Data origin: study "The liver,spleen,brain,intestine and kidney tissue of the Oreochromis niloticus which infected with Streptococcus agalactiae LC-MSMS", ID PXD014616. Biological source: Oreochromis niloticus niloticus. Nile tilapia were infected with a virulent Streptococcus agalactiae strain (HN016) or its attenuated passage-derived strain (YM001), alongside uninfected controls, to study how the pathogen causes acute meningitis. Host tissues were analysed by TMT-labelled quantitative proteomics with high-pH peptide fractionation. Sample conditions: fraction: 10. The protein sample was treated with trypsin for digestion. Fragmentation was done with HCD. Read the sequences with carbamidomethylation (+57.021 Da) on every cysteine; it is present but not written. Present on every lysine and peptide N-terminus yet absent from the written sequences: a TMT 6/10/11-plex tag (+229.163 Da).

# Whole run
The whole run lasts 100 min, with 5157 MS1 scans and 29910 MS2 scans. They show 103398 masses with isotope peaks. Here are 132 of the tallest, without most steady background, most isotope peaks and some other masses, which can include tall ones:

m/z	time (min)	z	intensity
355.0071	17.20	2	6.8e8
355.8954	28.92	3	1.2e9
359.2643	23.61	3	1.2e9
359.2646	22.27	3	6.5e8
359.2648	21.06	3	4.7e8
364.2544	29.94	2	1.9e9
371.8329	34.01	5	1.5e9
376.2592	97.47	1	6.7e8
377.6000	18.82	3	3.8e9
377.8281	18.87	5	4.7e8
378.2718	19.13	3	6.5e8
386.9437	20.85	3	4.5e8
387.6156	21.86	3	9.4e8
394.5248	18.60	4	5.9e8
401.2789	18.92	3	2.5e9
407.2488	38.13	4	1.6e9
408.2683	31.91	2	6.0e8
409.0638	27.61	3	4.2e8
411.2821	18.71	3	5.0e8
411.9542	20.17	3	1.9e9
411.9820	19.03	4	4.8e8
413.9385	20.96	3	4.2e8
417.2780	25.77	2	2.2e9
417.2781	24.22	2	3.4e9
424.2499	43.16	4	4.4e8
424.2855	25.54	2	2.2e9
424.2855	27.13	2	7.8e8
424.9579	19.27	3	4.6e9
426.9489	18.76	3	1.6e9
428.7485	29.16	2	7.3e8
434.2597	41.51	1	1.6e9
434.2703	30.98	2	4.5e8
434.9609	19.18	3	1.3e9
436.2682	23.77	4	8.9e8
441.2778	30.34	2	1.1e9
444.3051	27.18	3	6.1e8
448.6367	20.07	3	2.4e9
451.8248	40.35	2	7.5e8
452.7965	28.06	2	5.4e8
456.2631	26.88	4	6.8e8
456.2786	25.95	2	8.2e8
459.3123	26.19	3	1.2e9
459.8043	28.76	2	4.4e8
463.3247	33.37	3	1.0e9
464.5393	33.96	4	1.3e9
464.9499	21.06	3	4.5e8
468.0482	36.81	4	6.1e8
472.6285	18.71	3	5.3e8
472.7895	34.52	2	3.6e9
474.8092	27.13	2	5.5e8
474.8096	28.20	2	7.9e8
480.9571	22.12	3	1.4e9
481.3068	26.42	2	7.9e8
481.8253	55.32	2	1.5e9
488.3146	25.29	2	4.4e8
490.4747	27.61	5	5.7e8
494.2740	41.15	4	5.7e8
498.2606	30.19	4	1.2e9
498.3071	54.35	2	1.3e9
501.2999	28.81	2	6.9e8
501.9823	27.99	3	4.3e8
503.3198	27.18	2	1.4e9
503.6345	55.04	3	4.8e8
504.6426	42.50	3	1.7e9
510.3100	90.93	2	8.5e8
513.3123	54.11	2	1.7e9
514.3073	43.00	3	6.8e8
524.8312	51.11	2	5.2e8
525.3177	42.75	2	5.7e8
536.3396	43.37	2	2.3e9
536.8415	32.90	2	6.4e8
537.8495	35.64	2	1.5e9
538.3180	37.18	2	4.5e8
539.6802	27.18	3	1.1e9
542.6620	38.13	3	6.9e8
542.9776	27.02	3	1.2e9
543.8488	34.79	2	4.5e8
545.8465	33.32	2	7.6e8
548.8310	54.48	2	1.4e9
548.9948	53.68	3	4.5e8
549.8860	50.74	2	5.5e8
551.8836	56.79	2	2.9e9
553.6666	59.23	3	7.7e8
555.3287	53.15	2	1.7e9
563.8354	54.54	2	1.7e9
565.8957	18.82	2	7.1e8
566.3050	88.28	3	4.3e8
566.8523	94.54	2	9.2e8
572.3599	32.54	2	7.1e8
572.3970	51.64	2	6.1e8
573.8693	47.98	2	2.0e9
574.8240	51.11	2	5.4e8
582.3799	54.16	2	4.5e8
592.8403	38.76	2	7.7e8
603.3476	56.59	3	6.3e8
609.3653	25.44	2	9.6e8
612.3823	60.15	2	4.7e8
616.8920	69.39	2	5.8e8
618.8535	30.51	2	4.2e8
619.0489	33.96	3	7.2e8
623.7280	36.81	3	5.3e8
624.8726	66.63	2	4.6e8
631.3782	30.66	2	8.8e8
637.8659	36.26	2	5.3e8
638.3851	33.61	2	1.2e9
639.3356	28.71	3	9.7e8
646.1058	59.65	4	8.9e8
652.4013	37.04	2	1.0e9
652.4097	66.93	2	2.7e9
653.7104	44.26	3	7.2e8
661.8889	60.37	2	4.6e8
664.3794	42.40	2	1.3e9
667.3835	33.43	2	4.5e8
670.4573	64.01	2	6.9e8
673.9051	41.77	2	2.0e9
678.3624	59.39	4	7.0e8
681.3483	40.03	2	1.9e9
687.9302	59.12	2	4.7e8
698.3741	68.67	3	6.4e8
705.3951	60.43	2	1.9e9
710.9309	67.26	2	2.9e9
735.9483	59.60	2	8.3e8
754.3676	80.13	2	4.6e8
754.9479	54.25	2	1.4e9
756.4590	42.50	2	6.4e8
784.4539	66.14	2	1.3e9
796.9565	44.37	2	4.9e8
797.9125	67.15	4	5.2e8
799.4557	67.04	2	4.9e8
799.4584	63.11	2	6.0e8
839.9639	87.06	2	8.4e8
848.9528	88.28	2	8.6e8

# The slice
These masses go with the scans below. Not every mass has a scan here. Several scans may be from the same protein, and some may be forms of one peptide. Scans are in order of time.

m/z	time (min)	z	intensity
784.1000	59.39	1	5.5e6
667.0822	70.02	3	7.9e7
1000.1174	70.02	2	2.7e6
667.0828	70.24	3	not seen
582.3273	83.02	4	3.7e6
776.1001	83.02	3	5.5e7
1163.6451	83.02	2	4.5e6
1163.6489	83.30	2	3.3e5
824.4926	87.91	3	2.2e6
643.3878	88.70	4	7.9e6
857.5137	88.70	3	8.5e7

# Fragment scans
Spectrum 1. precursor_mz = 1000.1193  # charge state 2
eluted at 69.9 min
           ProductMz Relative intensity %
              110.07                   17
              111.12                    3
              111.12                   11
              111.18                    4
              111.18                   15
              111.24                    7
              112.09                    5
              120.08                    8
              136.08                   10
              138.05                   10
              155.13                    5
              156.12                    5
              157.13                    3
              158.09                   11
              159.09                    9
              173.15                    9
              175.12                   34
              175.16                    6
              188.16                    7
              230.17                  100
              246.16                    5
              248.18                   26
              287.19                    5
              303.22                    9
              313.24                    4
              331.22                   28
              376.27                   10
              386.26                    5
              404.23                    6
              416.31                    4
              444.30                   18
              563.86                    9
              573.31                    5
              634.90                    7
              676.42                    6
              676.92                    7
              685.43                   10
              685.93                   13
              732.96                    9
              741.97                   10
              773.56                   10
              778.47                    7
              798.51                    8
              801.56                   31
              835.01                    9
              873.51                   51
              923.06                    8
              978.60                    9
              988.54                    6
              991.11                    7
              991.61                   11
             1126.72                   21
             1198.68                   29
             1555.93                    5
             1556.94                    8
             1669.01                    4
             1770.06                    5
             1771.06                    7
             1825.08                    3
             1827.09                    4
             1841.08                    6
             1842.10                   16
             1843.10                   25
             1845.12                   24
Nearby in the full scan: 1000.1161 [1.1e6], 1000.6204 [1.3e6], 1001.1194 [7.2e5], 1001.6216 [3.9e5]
Peak identities: 112.09 immonium R-17; 158.09 y1-17; 175.12 y1; 230.17 cleaved tag; 246.16 y2; 303.22 a1; 331.22 b1; 404.23 y4; 416.31 a2; 444.30 b2; 634.90 b8(2+); 676.42 b9-18(2+); 676.92 b9-18(2+) M+1; 685.43 b9(2+); 685.93 b9(2+) M+1; 732.96 b10-18(2+); 741.97 b10(2+); 773.56 a3; 778.47 y13(2+); 798.51 b11(2+); 801.56 b3; 835.01 y14(2+); 873.51 y9; 988.54 y10; 991.11 parent-18(2+); 991.61 parent-17(2+); 1126.72 b6; 1198.68 y12; 1555.93 y13; 1556.94 y13 M+1; 1669.01 y14
Ranking: {"TIKPLDAATILASAR": "99%"}
From: Transketolase (TKTL2, A0A669DGC0)

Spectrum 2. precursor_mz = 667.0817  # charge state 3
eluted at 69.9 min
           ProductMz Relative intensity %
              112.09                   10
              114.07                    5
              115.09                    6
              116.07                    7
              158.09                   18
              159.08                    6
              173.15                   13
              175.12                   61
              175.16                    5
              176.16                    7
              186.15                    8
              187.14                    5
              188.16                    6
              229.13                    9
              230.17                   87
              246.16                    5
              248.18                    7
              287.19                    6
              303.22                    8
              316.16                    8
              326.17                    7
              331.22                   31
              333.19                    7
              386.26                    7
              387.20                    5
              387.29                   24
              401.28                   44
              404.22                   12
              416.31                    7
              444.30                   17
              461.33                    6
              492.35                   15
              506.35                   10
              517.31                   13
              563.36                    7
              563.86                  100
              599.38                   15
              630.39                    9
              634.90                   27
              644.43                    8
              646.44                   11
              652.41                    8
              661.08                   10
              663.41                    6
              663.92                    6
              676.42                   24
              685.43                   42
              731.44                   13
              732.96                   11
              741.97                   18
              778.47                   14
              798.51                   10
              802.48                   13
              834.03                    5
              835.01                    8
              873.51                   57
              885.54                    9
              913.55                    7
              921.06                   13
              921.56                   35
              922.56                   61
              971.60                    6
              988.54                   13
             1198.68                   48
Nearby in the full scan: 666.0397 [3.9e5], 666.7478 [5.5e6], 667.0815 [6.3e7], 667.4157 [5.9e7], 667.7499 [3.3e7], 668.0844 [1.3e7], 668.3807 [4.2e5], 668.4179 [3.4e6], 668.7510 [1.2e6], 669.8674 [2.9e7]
Same neutral mass as scan 1, at another charge and at about the same time. The peaks in common include that scan's y1, y2, y4, y9, y10, y12, y13(2+) and y14(2+).
Peak identities: 112.09 immonium R-17; 158.09 y1-17; 159.08 int(AS); 175.12 y1; 229.13 y2-17; 230.17 cleaved tag; 246.16 y2; 303.22 a1; 316.16 y3-17; 326.17 int(PLD); 331.22 b1; 333.19 y3; 387.20 y4-17; 401.28 b3(2+); 404.22 y4; 416.31 a2; 444.30 b2; 506.35 b5(2+); 517.31 y5; 563.86 b6(2+); 599.38 b7(2+); 630.39 y6; 634.90 b8(2+); 661.08 parent-18(3+); 676.42 b9-18(2+); 685.43 b9(2+); 731.44 y7; 732.96 b10-18(2+); 741.97 b10(2+); 778.47 y13(2+); 798.51 b11(2+); 802.48 y8; 834.03 b12(2+); 835.01 y14(2+); 873.51 y9; 988.54 y10; 1198.68 y12
Ranking: {"TIKPLDAATILASAR": "99%"}
From: Transketolase (TKTL2, A0A669DGC0)

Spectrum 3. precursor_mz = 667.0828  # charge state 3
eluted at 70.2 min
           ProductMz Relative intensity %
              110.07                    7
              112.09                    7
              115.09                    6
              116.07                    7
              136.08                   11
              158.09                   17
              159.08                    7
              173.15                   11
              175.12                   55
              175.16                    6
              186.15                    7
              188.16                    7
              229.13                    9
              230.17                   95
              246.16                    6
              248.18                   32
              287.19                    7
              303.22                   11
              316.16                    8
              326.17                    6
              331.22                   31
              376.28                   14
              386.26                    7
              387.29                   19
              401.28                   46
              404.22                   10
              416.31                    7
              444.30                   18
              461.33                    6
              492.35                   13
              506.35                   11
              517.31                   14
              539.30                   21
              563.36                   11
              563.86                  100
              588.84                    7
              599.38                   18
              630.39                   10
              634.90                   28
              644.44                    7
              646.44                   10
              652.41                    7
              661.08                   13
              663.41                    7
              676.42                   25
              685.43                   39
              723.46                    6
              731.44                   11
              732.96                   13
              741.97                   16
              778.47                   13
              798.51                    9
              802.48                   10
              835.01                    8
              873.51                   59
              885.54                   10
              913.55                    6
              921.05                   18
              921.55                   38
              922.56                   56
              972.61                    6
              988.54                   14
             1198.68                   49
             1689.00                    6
Same neutral mass as scan 1, at another charge and at about the same time. Shared peaks include that scan's y1, y2, y4, y9, y10, y12, y13(2+) and y14(2+).
Peak identities: 112.09 immonium R-17; 158.09 y1-17; 159.08 int(AS); 175.12 y1; 229.13 y2-17; 230.17 cleaved tag; 246.16 y2; 303.22 a1; 316.16 y3-17; 326.17 int(PLD); 331.22 b1; 401.28 b3(2+); 404.22 y4; 416.31 a2; 444.30 b2; 506.35 b5(2+); 517.31 y5; 563.86 b6(2+); 599.38 b7(2+); 630.39 y6; 634.90 b8(2+); 661.08 parent-18(3+); 676.42 b9-18(2+); 685.43 b9(2+); 731.44 y7; 732.96 b10-18(2+); 741.97 b10(2+); 778.47 y13(2+); 798.51 b11(2+); 802.48 y8; 835.01 y14(2+); 873.51 y9; 988.54 y10; 1198.68 y12
Ranking: {"TIKPLDAATILASAR": "99%"}
From: Transketolase (TKTL2, A0A669DGC0)

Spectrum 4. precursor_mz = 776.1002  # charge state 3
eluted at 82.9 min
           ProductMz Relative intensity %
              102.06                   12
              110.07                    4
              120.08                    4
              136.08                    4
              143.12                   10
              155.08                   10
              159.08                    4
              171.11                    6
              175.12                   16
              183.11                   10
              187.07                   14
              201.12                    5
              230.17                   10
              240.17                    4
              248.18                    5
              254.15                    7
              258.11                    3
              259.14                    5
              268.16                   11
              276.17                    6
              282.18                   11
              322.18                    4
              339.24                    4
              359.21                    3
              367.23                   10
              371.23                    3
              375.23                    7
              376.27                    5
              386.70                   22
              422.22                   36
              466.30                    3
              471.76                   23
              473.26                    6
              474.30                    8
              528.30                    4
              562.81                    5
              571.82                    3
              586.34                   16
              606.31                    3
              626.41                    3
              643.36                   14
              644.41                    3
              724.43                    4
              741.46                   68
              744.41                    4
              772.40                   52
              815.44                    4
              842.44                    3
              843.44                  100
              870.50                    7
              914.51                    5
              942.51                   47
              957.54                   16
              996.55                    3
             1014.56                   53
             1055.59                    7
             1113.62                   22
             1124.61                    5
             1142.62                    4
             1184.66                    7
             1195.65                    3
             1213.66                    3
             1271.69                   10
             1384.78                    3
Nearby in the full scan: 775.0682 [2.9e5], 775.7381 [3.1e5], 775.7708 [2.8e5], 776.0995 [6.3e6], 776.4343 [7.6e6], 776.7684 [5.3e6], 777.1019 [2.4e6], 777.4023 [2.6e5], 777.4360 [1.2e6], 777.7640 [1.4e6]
Peak identities: 102.06 immonium E; 143.12 int(GL-28); 155.08 int(PG); 159.08 int(SA); 171.11 int(GL); 175.12 y1; 183.11 int(LS-18); 187.07 int(GE); 201.12 int(LS); 230.17 cleaved tag; 258.11 int(GEA); 259.14 y2-17; 268.16 int(PGI); 276.17 y2; 359.21 b1; 367.23 int(PGIV); 371.23 y7(2+); 375.23 y3; 466.30 int(PGIVV); 473.26 b3; 474.30 y4; 586.34 b4; 643.36 b5; 644.41 y6; 724.43 y7-17; 741.46 y7; 744.41 a6; 772.40 b6; 815.44 a7; 843.44 b7; 870.50 y8; 914.51 a8; 942.51 b8; 957.54 y9; 996.55 y10-18; 1014.56 y10; 1055.59 b9; 1113.62 y11; 1124.61 b10-18; 1142.62 b10; 1184.66 y12; 1195.65 b11-18; 1213.66 b11; 1271.69 y13; 1384.78 y14
Ranking: {"EGGLGEAVLSAVGSEPGIVVTR": "99%"}
From: Transketolase (TKTL2, A0A669DGC0)

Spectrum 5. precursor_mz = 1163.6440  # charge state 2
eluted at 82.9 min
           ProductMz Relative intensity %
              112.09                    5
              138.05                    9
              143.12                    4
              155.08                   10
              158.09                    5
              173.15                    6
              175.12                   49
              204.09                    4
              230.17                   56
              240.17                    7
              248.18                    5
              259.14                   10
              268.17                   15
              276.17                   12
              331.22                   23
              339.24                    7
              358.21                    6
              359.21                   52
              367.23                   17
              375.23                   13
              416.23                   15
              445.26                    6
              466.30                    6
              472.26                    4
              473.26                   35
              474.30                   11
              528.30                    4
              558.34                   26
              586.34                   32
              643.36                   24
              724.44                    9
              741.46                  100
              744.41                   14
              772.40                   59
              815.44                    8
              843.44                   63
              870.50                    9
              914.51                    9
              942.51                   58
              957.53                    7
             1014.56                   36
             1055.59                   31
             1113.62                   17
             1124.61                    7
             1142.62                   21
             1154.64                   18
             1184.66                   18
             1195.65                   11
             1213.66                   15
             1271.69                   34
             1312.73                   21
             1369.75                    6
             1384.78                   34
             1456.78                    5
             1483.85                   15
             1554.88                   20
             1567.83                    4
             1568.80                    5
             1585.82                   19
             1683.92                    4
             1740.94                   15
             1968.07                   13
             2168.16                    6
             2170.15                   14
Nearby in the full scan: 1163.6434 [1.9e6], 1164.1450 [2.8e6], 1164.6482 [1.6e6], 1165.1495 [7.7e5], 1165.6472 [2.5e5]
Same neutral mass as scan 4, in a different charge state and at about the same time. The peaks in common include scan 4's y7, y8, y9, y10, y11, y12, y13 and y14.
Peak identities: 112.09 immonium R-17; 155.08 int(PG); 158.09 y1-17; 175.12 y1; 230.17 cleaved tag; 259.14 y2-17; 268.17 int(PGI); 276.17 y2; 331.22 a1; 358.21 y3-17; 359.21 b1; 367.23 int(PGIV); 375.23 y3; 416.23 b2; 445.26 a3; 466.30 int(PGIVV); 473.26 b3; 474.30 y4; 558.34 a4; 586.34 b4; 643.36 b5; 724.44 y7-17; 741.46 y7; 744.41 a6; 772.40 b6; 815.44 a7; 843.44 b7; 870.50 y8; 914.51 a8; 942.51 b8; 957.53 y9; 1014.56 y10; 1055.59 b9; 1113.62 y11; 1124.61 b10-18; 1142.62 b10; 1154.64 parent-18(2+); 1184.66 y12; 1195.65 b11-18; 1213.66 b11; 1271.69 y13; 1312.73 b12; 1369.75 b13; 1384.78 y14; 1456.78 b14; 1483.85 y15; 1554.88 y16; 1567.83 b15-18; 1585.82 b15; 1683.92 y17; 1740.94 y18; 1968.07 y21
Ranking: {"EGGLGEAVLSAVGSEPGIVVTR": "99%"}
From: Transketolase (TKTL2, A0A669DGC0)

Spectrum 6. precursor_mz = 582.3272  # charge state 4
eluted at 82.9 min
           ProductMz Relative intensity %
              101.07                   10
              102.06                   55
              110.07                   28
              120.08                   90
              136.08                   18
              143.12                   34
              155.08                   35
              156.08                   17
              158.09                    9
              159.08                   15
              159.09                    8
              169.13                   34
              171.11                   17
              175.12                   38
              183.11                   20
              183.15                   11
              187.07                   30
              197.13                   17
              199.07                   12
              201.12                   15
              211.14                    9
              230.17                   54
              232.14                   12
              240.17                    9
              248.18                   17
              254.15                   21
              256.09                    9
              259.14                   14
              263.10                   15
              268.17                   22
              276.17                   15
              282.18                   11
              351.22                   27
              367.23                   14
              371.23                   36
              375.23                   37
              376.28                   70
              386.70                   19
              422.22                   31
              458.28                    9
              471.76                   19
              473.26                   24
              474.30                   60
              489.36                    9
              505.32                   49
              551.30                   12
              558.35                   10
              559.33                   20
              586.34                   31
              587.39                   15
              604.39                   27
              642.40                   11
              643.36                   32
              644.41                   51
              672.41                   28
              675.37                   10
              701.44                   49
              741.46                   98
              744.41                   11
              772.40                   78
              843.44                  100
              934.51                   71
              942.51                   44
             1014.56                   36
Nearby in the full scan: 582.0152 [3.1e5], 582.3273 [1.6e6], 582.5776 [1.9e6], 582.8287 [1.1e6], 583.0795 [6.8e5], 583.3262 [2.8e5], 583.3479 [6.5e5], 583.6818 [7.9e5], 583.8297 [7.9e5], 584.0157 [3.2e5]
Same neutral mass as scan 4, in a different charge state and at about the same time. Shared peaks include scan 4's y1, y2, y3, y4, y6, y7, y7(2+) and y10.
Peak identities: 102.06 immonium E; 158.09 y1-17; 175.12 y1; 230.17 cleaved tag; 259.14 y2-17; 268.17 int(PGI); 276.17 y2; 367.23 int(PGIV); 371.23 y7(2+); 375.23 y3; 473.26 b3; 474.30 y4; 558.35 a4; 586.34 b4; 587.39 y5; 643.36 b5; 644.41 y6; 741.46 y7; 744.41 a6; 772.40 b6; 843.44 b7; 942.51 b8; 1014.56 y10
Ranking: {"EGGLGEAVLSAVGSEPGIVVTR": "99%"}
From: Transketolase (TKTL2, A0A669DGC0)

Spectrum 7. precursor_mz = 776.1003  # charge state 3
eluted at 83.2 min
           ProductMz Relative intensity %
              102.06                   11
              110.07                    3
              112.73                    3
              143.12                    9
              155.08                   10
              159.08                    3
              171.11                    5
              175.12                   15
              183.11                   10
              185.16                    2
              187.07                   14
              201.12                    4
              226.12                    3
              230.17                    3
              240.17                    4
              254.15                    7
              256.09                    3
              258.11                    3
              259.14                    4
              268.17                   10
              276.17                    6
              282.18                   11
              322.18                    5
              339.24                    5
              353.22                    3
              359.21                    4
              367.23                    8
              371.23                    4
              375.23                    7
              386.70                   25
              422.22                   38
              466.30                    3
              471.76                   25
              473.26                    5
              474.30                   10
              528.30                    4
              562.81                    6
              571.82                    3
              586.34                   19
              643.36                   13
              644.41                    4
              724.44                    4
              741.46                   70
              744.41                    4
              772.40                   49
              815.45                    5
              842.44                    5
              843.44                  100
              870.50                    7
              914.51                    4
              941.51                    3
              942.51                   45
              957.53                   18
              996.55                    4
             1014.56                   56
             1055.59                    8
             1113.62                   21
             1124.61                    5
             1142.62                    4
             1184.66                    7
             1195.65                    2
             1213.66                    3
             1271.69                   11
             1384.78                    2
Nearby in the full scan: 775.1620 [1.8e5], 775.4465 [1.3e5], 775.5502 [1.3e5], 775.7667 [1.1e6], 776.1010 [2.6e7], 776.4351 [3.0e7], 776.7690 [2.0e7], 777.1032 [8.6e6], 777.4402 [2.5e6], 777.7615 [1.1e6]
Same precursor as scan 4 and at about the same time. Shared peaks include scan 4's y7(2+), y8, y9, y10, y11, y12, y13 and y14.
Peak identities: 102.06 immonium E; 143.12 int(GL-28); 155.08 int(PG); 159.08 int(SA); 171.11 int(GL); 175.12 y1; 183.11 int(LS-18); 187.07 int(GE); 201.12 int(LS); 230.17 cleaved tag; 258.11 int(GEA); 259.14 y2-17; 268.17 int(PGI); 276.17 y2; 359.21 b1; 367.23 int(PGIV); 371.23 y7(2+); 375.23 y3; 466.30 int(PGIVV); 473.26 b3; 474.30 y4; 586.34 b4; 643.36 b5; 644.41 y6; 724.44 y7-17; 741.46 y7; 744.41 a6; 772.40 b6; 815.45 a7; 843.44 b7; 870.50 y8; 914.51 a8; 942.51 b8; 957.53 y9; 996.55 y10-18; 1014.56 y10; 1055.59 b9; 1113.62 y11; 1124.61 b10-18; 1142.62 b10; 1184.66 y12; 1195.65 b11-18; 1213.66 b11; 1271.69 y13; 1384.78 y14
Ranking: {"EGGLGEAVLSAVGSEPGIVVTR": "99%"}
From: Transketolase (TKTL2, A0A669DGC0)

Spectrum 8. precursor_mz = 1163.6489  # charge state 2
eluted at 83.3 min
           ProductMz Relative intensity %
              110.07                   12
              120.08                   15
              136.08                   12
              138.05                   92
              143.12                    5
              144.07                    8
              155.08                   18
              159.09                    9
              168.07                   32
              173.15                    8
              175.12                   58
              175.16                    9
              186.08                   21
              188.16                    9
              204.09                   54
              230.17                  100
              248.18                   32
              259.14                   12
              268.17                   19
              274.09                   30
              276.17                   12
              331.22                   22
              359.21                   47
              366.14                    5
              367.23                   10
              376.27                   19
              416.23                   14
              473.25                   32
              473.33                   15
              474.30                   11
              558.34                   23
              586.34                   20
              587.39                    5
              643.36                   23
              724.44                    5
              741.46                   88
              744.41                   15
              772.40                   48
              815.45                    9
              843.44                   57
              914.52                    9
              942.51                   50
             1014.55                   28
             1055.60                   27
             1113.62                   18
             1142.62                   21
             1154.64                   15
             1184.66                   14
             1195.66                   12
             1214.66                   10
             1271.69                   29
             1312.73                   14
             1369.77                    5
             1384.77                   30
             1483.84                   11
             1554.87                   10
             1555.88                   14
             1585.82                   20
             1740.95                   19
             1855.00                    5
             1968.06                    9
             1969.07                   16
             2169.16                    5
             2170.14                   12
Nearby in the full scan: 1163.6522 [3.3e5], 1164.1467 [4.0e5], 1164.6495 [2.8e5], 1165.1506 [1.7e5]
The same neutral mass as scan 6, at another charge and at about the same time. Shared peaks include that scan's b7, b8, y1, y2, y4, y5, y7 and y10.
Peak identities: 155.08 int(PG); 175.12 y1; 230.17 cleaved tag; 259.14 y2-17; 268.17 int(PGI); 276.17 y2; 331.22 a1; 359.21 b1; 367.23 int(PGIV); 416.23 b2; 473.25 b3; 474.30 y4; 558.34 a4; 586.34 b4; 587.39 y5; 643.36 b5; 724.44 y7-17; 741.46 y7; 744.41 a6; 772.40 b6; 815.45 a7; 843.44 b7; 914.52 a8; 942.51 b8; 1014.55 y10; 1055.60 b9; 1113.62 y11; 1142.62 b10; 1154.64 parent-18(2+); 1184.66 y12; 1195.66 b11-18; 1271.69 y13; 1312.73 b12; 1384.77 y14; 1483.84 y15; 1554.87 y16; 1555.88 y16 M+1; 1585.82 b15; 1740.95 y18; 1968.06 y21; 1969.07 y21 M+1
Ranking: {"EGGLGEAVLSAVGSEPGIVVTR": "99%"}
From: Transketolase (TKTL2, A0A669DGC0)

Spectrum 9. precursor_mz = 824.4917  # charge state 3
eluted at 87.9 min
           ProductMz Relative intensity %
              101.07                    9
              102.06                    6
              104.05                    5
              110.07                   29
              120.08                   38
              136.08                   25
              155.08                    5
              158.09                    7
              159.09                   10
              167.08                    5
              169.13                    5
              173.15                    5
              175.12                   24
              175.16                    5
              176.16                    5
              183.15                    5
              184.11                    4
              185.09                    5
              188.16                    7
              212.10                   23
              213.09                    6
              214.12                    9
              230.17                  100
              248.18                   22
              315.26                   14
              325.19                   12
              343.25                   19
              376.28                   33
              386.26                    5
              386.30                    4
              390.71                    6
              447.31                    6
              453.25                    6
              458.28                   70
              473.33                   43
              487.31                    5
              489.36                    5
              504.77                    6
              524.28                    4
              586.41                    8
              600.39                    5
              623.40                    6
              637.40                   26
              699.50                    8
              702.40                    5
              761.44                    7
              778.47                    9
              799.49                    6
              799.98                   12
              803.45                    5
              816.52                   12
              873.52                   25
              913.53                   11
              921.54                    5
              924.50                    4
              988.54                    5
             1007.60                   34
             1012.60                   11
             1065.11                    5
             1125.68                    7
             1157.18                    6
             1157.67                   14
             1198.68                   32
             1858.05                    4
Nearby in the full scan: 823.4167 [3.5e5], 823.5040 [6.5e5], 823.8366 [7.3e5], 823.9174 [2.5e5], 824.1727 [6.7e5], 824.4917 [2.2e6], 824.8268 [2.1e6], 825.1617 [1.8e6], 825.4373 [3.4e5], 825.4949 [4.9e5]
Against scan 3, this peptide measures about 472.23 Da heavier. Shared peaks include scan 3's y1, y9, y10, y12 and y13(2+). Moved by the same mass, divided by the ion's charge: that scan's b1 to 803.45 (b5 here), b3(2+) to 637.40 (b7(2+) here), b6(2+) to 799.98 (b10(2+) here), b9(2+) to 921.54 (b13(2+) here).
Peak identities: 120.08 immonium F; 158.09 y1-17; 175.12 y1; 230.17 cleaved tag; 315.26 a1; 343.25 b1; 458.28 b2; 637.40 b7(2+); 702.40 b4; 778.47 y13(2+); 799.98 b10(2+); 803.45 b5; 816.52 int(PFTIK); 873.52 y9; 921.54 b13(2+); 988.54 y10; 1007.60 y17(2+); 1065.11 y18(2+); 1198.68 y12
Ranking: {"IDPFTIKPLDAATILASAR": "99%"}
From: Transketolase (TKTL2, A0A669DGC0)

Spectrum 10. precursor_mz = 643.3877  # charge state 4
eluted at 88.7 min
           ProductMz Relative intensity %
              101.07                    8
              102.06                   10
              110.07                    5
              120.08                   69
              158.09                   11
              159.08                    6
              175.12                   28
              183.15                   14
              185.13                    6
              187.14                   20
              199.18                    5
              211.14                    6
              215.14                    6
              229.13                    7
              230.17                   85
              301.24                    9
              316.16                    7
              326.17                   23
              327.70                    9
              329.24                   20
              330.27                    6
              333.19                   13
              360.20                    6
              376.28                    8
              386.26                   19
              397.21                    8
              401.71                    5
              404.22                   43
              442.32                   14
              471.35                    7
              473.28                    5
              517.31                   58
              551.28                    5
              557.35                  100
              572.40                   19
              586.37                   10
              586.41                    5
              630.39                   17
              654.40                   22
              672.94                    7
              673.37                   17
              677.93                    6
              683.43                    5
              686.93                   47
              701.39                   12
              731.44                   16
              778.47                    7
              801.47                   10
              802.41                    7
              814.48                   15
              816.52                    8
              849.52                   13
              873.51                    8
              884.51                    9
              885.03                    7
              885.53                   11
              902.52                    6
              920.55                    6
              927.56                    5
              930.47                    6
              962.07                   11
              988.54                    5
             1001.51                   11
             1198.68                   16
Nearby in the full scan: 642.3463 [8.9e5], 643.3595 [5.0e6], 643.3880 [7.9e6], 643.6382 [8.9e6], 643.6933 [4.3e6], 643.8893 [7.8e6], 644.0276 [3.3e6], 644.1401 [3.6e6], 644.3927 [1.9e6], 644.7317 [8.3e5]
Compared with scan 9, this peptide measures about 99.07 Da heavier. The peaks in common include that scan's y1, y9, y10, y12 and y13(2+). Moved by the same mass, divided by the ion's charge: scan 9's b1 to 442.32 (b2 here), b2 to 557.35 (b3 here), b4 to 801.47 (b5 here), b5 to 902.52 (b6 here), b7(2+) to 686.93 (b8(2+) here).
Peak identities: 120.08 immonium F; 158.09 y1-17; 159.08 int(AS); 175.12 y1; 183.15 int(PL-28); 185.13 int(LA); 187.14 int(TI-28); 211.14 int(PL); 215.14 int(TI); 229.13 y2-17; 230.17 cleaved tag; 301.24 a1; 316.16 y3-17; 326.17 int(IDP); 329.24 b1; 333.19 y3; 397.21 int(PLDA); 404.22 y4; 442.32 b2; 471.35 int(IK); 517.31 y5; 557.35 b3; 572.40 int(TIK); 630.39 y6; 654.40 b4; 677.93 b8-18(2+); 683.43 int(KPLD); 686.93 b8(2+); 731.44 y7; 778.47 y13(2+); 801.47 b5; 816.52 int(PFTIK); 849.52 b11(2+); 873.51 y9; 884.51 b6-18; 885.03 b12(2+); 885.53 y15(2+); 902.52 b6; 920.55 b13(2+); 962.07 b14-18(2+); 988.54 y10; 1198.68 y12
Ranking: {"VIDPFTIKPLDAATILASAR": "99%"}
From: Transketolase (TKTL2, A0A669DGC0)
Likely co-fragmented peptide: GLGTDEQAIIDILANR (3+, m/z 643.36): 360.20 y3; 473.28 y4; 586.37 y5; 673.37 b5; 701.39 y6; 802.41 b6; 814.48 y7; 927.56 y8; 930.47 b7; 1001.51 b8

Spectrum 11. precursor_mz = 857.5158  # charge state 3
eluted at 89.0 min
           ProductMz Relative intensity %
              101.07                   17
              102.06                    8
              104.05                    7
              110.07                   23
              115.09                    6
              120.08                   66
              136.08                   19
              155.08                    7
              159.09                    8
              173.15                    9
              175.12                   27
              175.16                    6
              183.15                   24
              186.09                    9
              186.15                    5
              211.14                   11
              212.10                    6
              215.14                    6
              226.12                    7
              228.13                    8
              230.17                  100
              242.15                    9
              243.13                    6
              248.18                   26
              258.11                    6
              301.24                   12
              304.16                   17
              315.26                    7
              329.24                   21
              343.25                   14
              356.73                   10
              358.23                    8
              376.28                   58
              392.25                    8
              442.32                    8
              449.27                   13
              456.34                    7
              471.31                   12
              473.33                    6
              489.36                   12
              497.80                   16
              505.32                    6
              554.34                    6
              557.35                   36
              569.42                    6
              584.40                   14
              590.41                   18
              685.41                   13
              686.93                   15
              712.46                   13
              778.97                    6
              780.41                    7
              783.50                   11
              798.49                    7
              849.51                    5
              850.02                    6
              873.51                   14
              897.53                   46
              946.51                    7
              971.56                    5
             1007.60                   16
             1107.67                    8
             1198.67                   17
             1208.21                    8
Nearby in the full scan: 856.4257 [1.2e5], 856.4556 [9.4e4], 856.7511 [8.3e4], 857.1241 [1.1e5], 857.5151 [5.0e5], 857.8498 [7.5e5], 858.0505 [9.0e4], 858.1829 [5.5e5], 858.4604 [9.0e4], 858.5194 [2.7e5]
The same neutral mass as scan 10, at another charge and at about the same time. Recurring here: that scan's b1, b2, b3, b8(2+), b11(2+), y1, y9 and y12.
Peak identities: 120.08 immonium F; 175.12 y1; 230.17 cleaved tag; 258.11 int(DAA); 301.24 a1; 329.24 b1; 442.32 b2; 557.35 b3; 686.93 b8(2+); 783.50 b10-17(2+); 849.51 b11(2+); 850.02 b11(2+) M+1; 873.51 y9; 1007.60 y17(2+); 1198.67 y12
Ranking: {"VIDPFTIKPLDAATILASAR": "90%"}
From: Transketolase (TKTL2, A0A669DGC0)

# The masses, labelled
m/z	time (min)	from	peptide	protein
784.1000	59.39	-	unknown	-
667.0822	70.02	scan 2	TIKPLDAATILASAR	TKTL2
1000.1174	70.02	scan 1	TIKPLDAATILASAR	TKTL2
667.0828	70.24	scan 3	TIKPLDAATILASAR	TKTL2
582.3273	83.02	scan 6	EGGLGEAVLSAVGSEPGIVVTR	TKTL2
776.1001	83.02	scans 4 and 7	EGGLGEAVLSAVGSEPGIVVTR	TKTL2
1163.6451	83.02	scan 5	EGGLGEAVLSAVGSEPGIVVTR	TKTL2
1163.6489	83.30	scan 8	EGGLGEAVLSAVGSEPGIVVTR	TKTL2
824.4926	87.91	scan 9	IDPFTIKPLDAATILASAR	TKTL2
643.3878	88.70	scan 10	VIDPFTIKPLDAATILASAR	TKTL2
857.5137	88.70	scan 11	VIDPFTIKPLDAATILASAR	TKTL2

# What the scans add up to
- Scans 1, 2, 3, 4, 5, 6, 7, 8, 9, 10 and 11: 4 peptides of Transketolase (TKTL2, A0A669DGC0). These scans cover residues 534-553 and 568-589 of its 625 residues.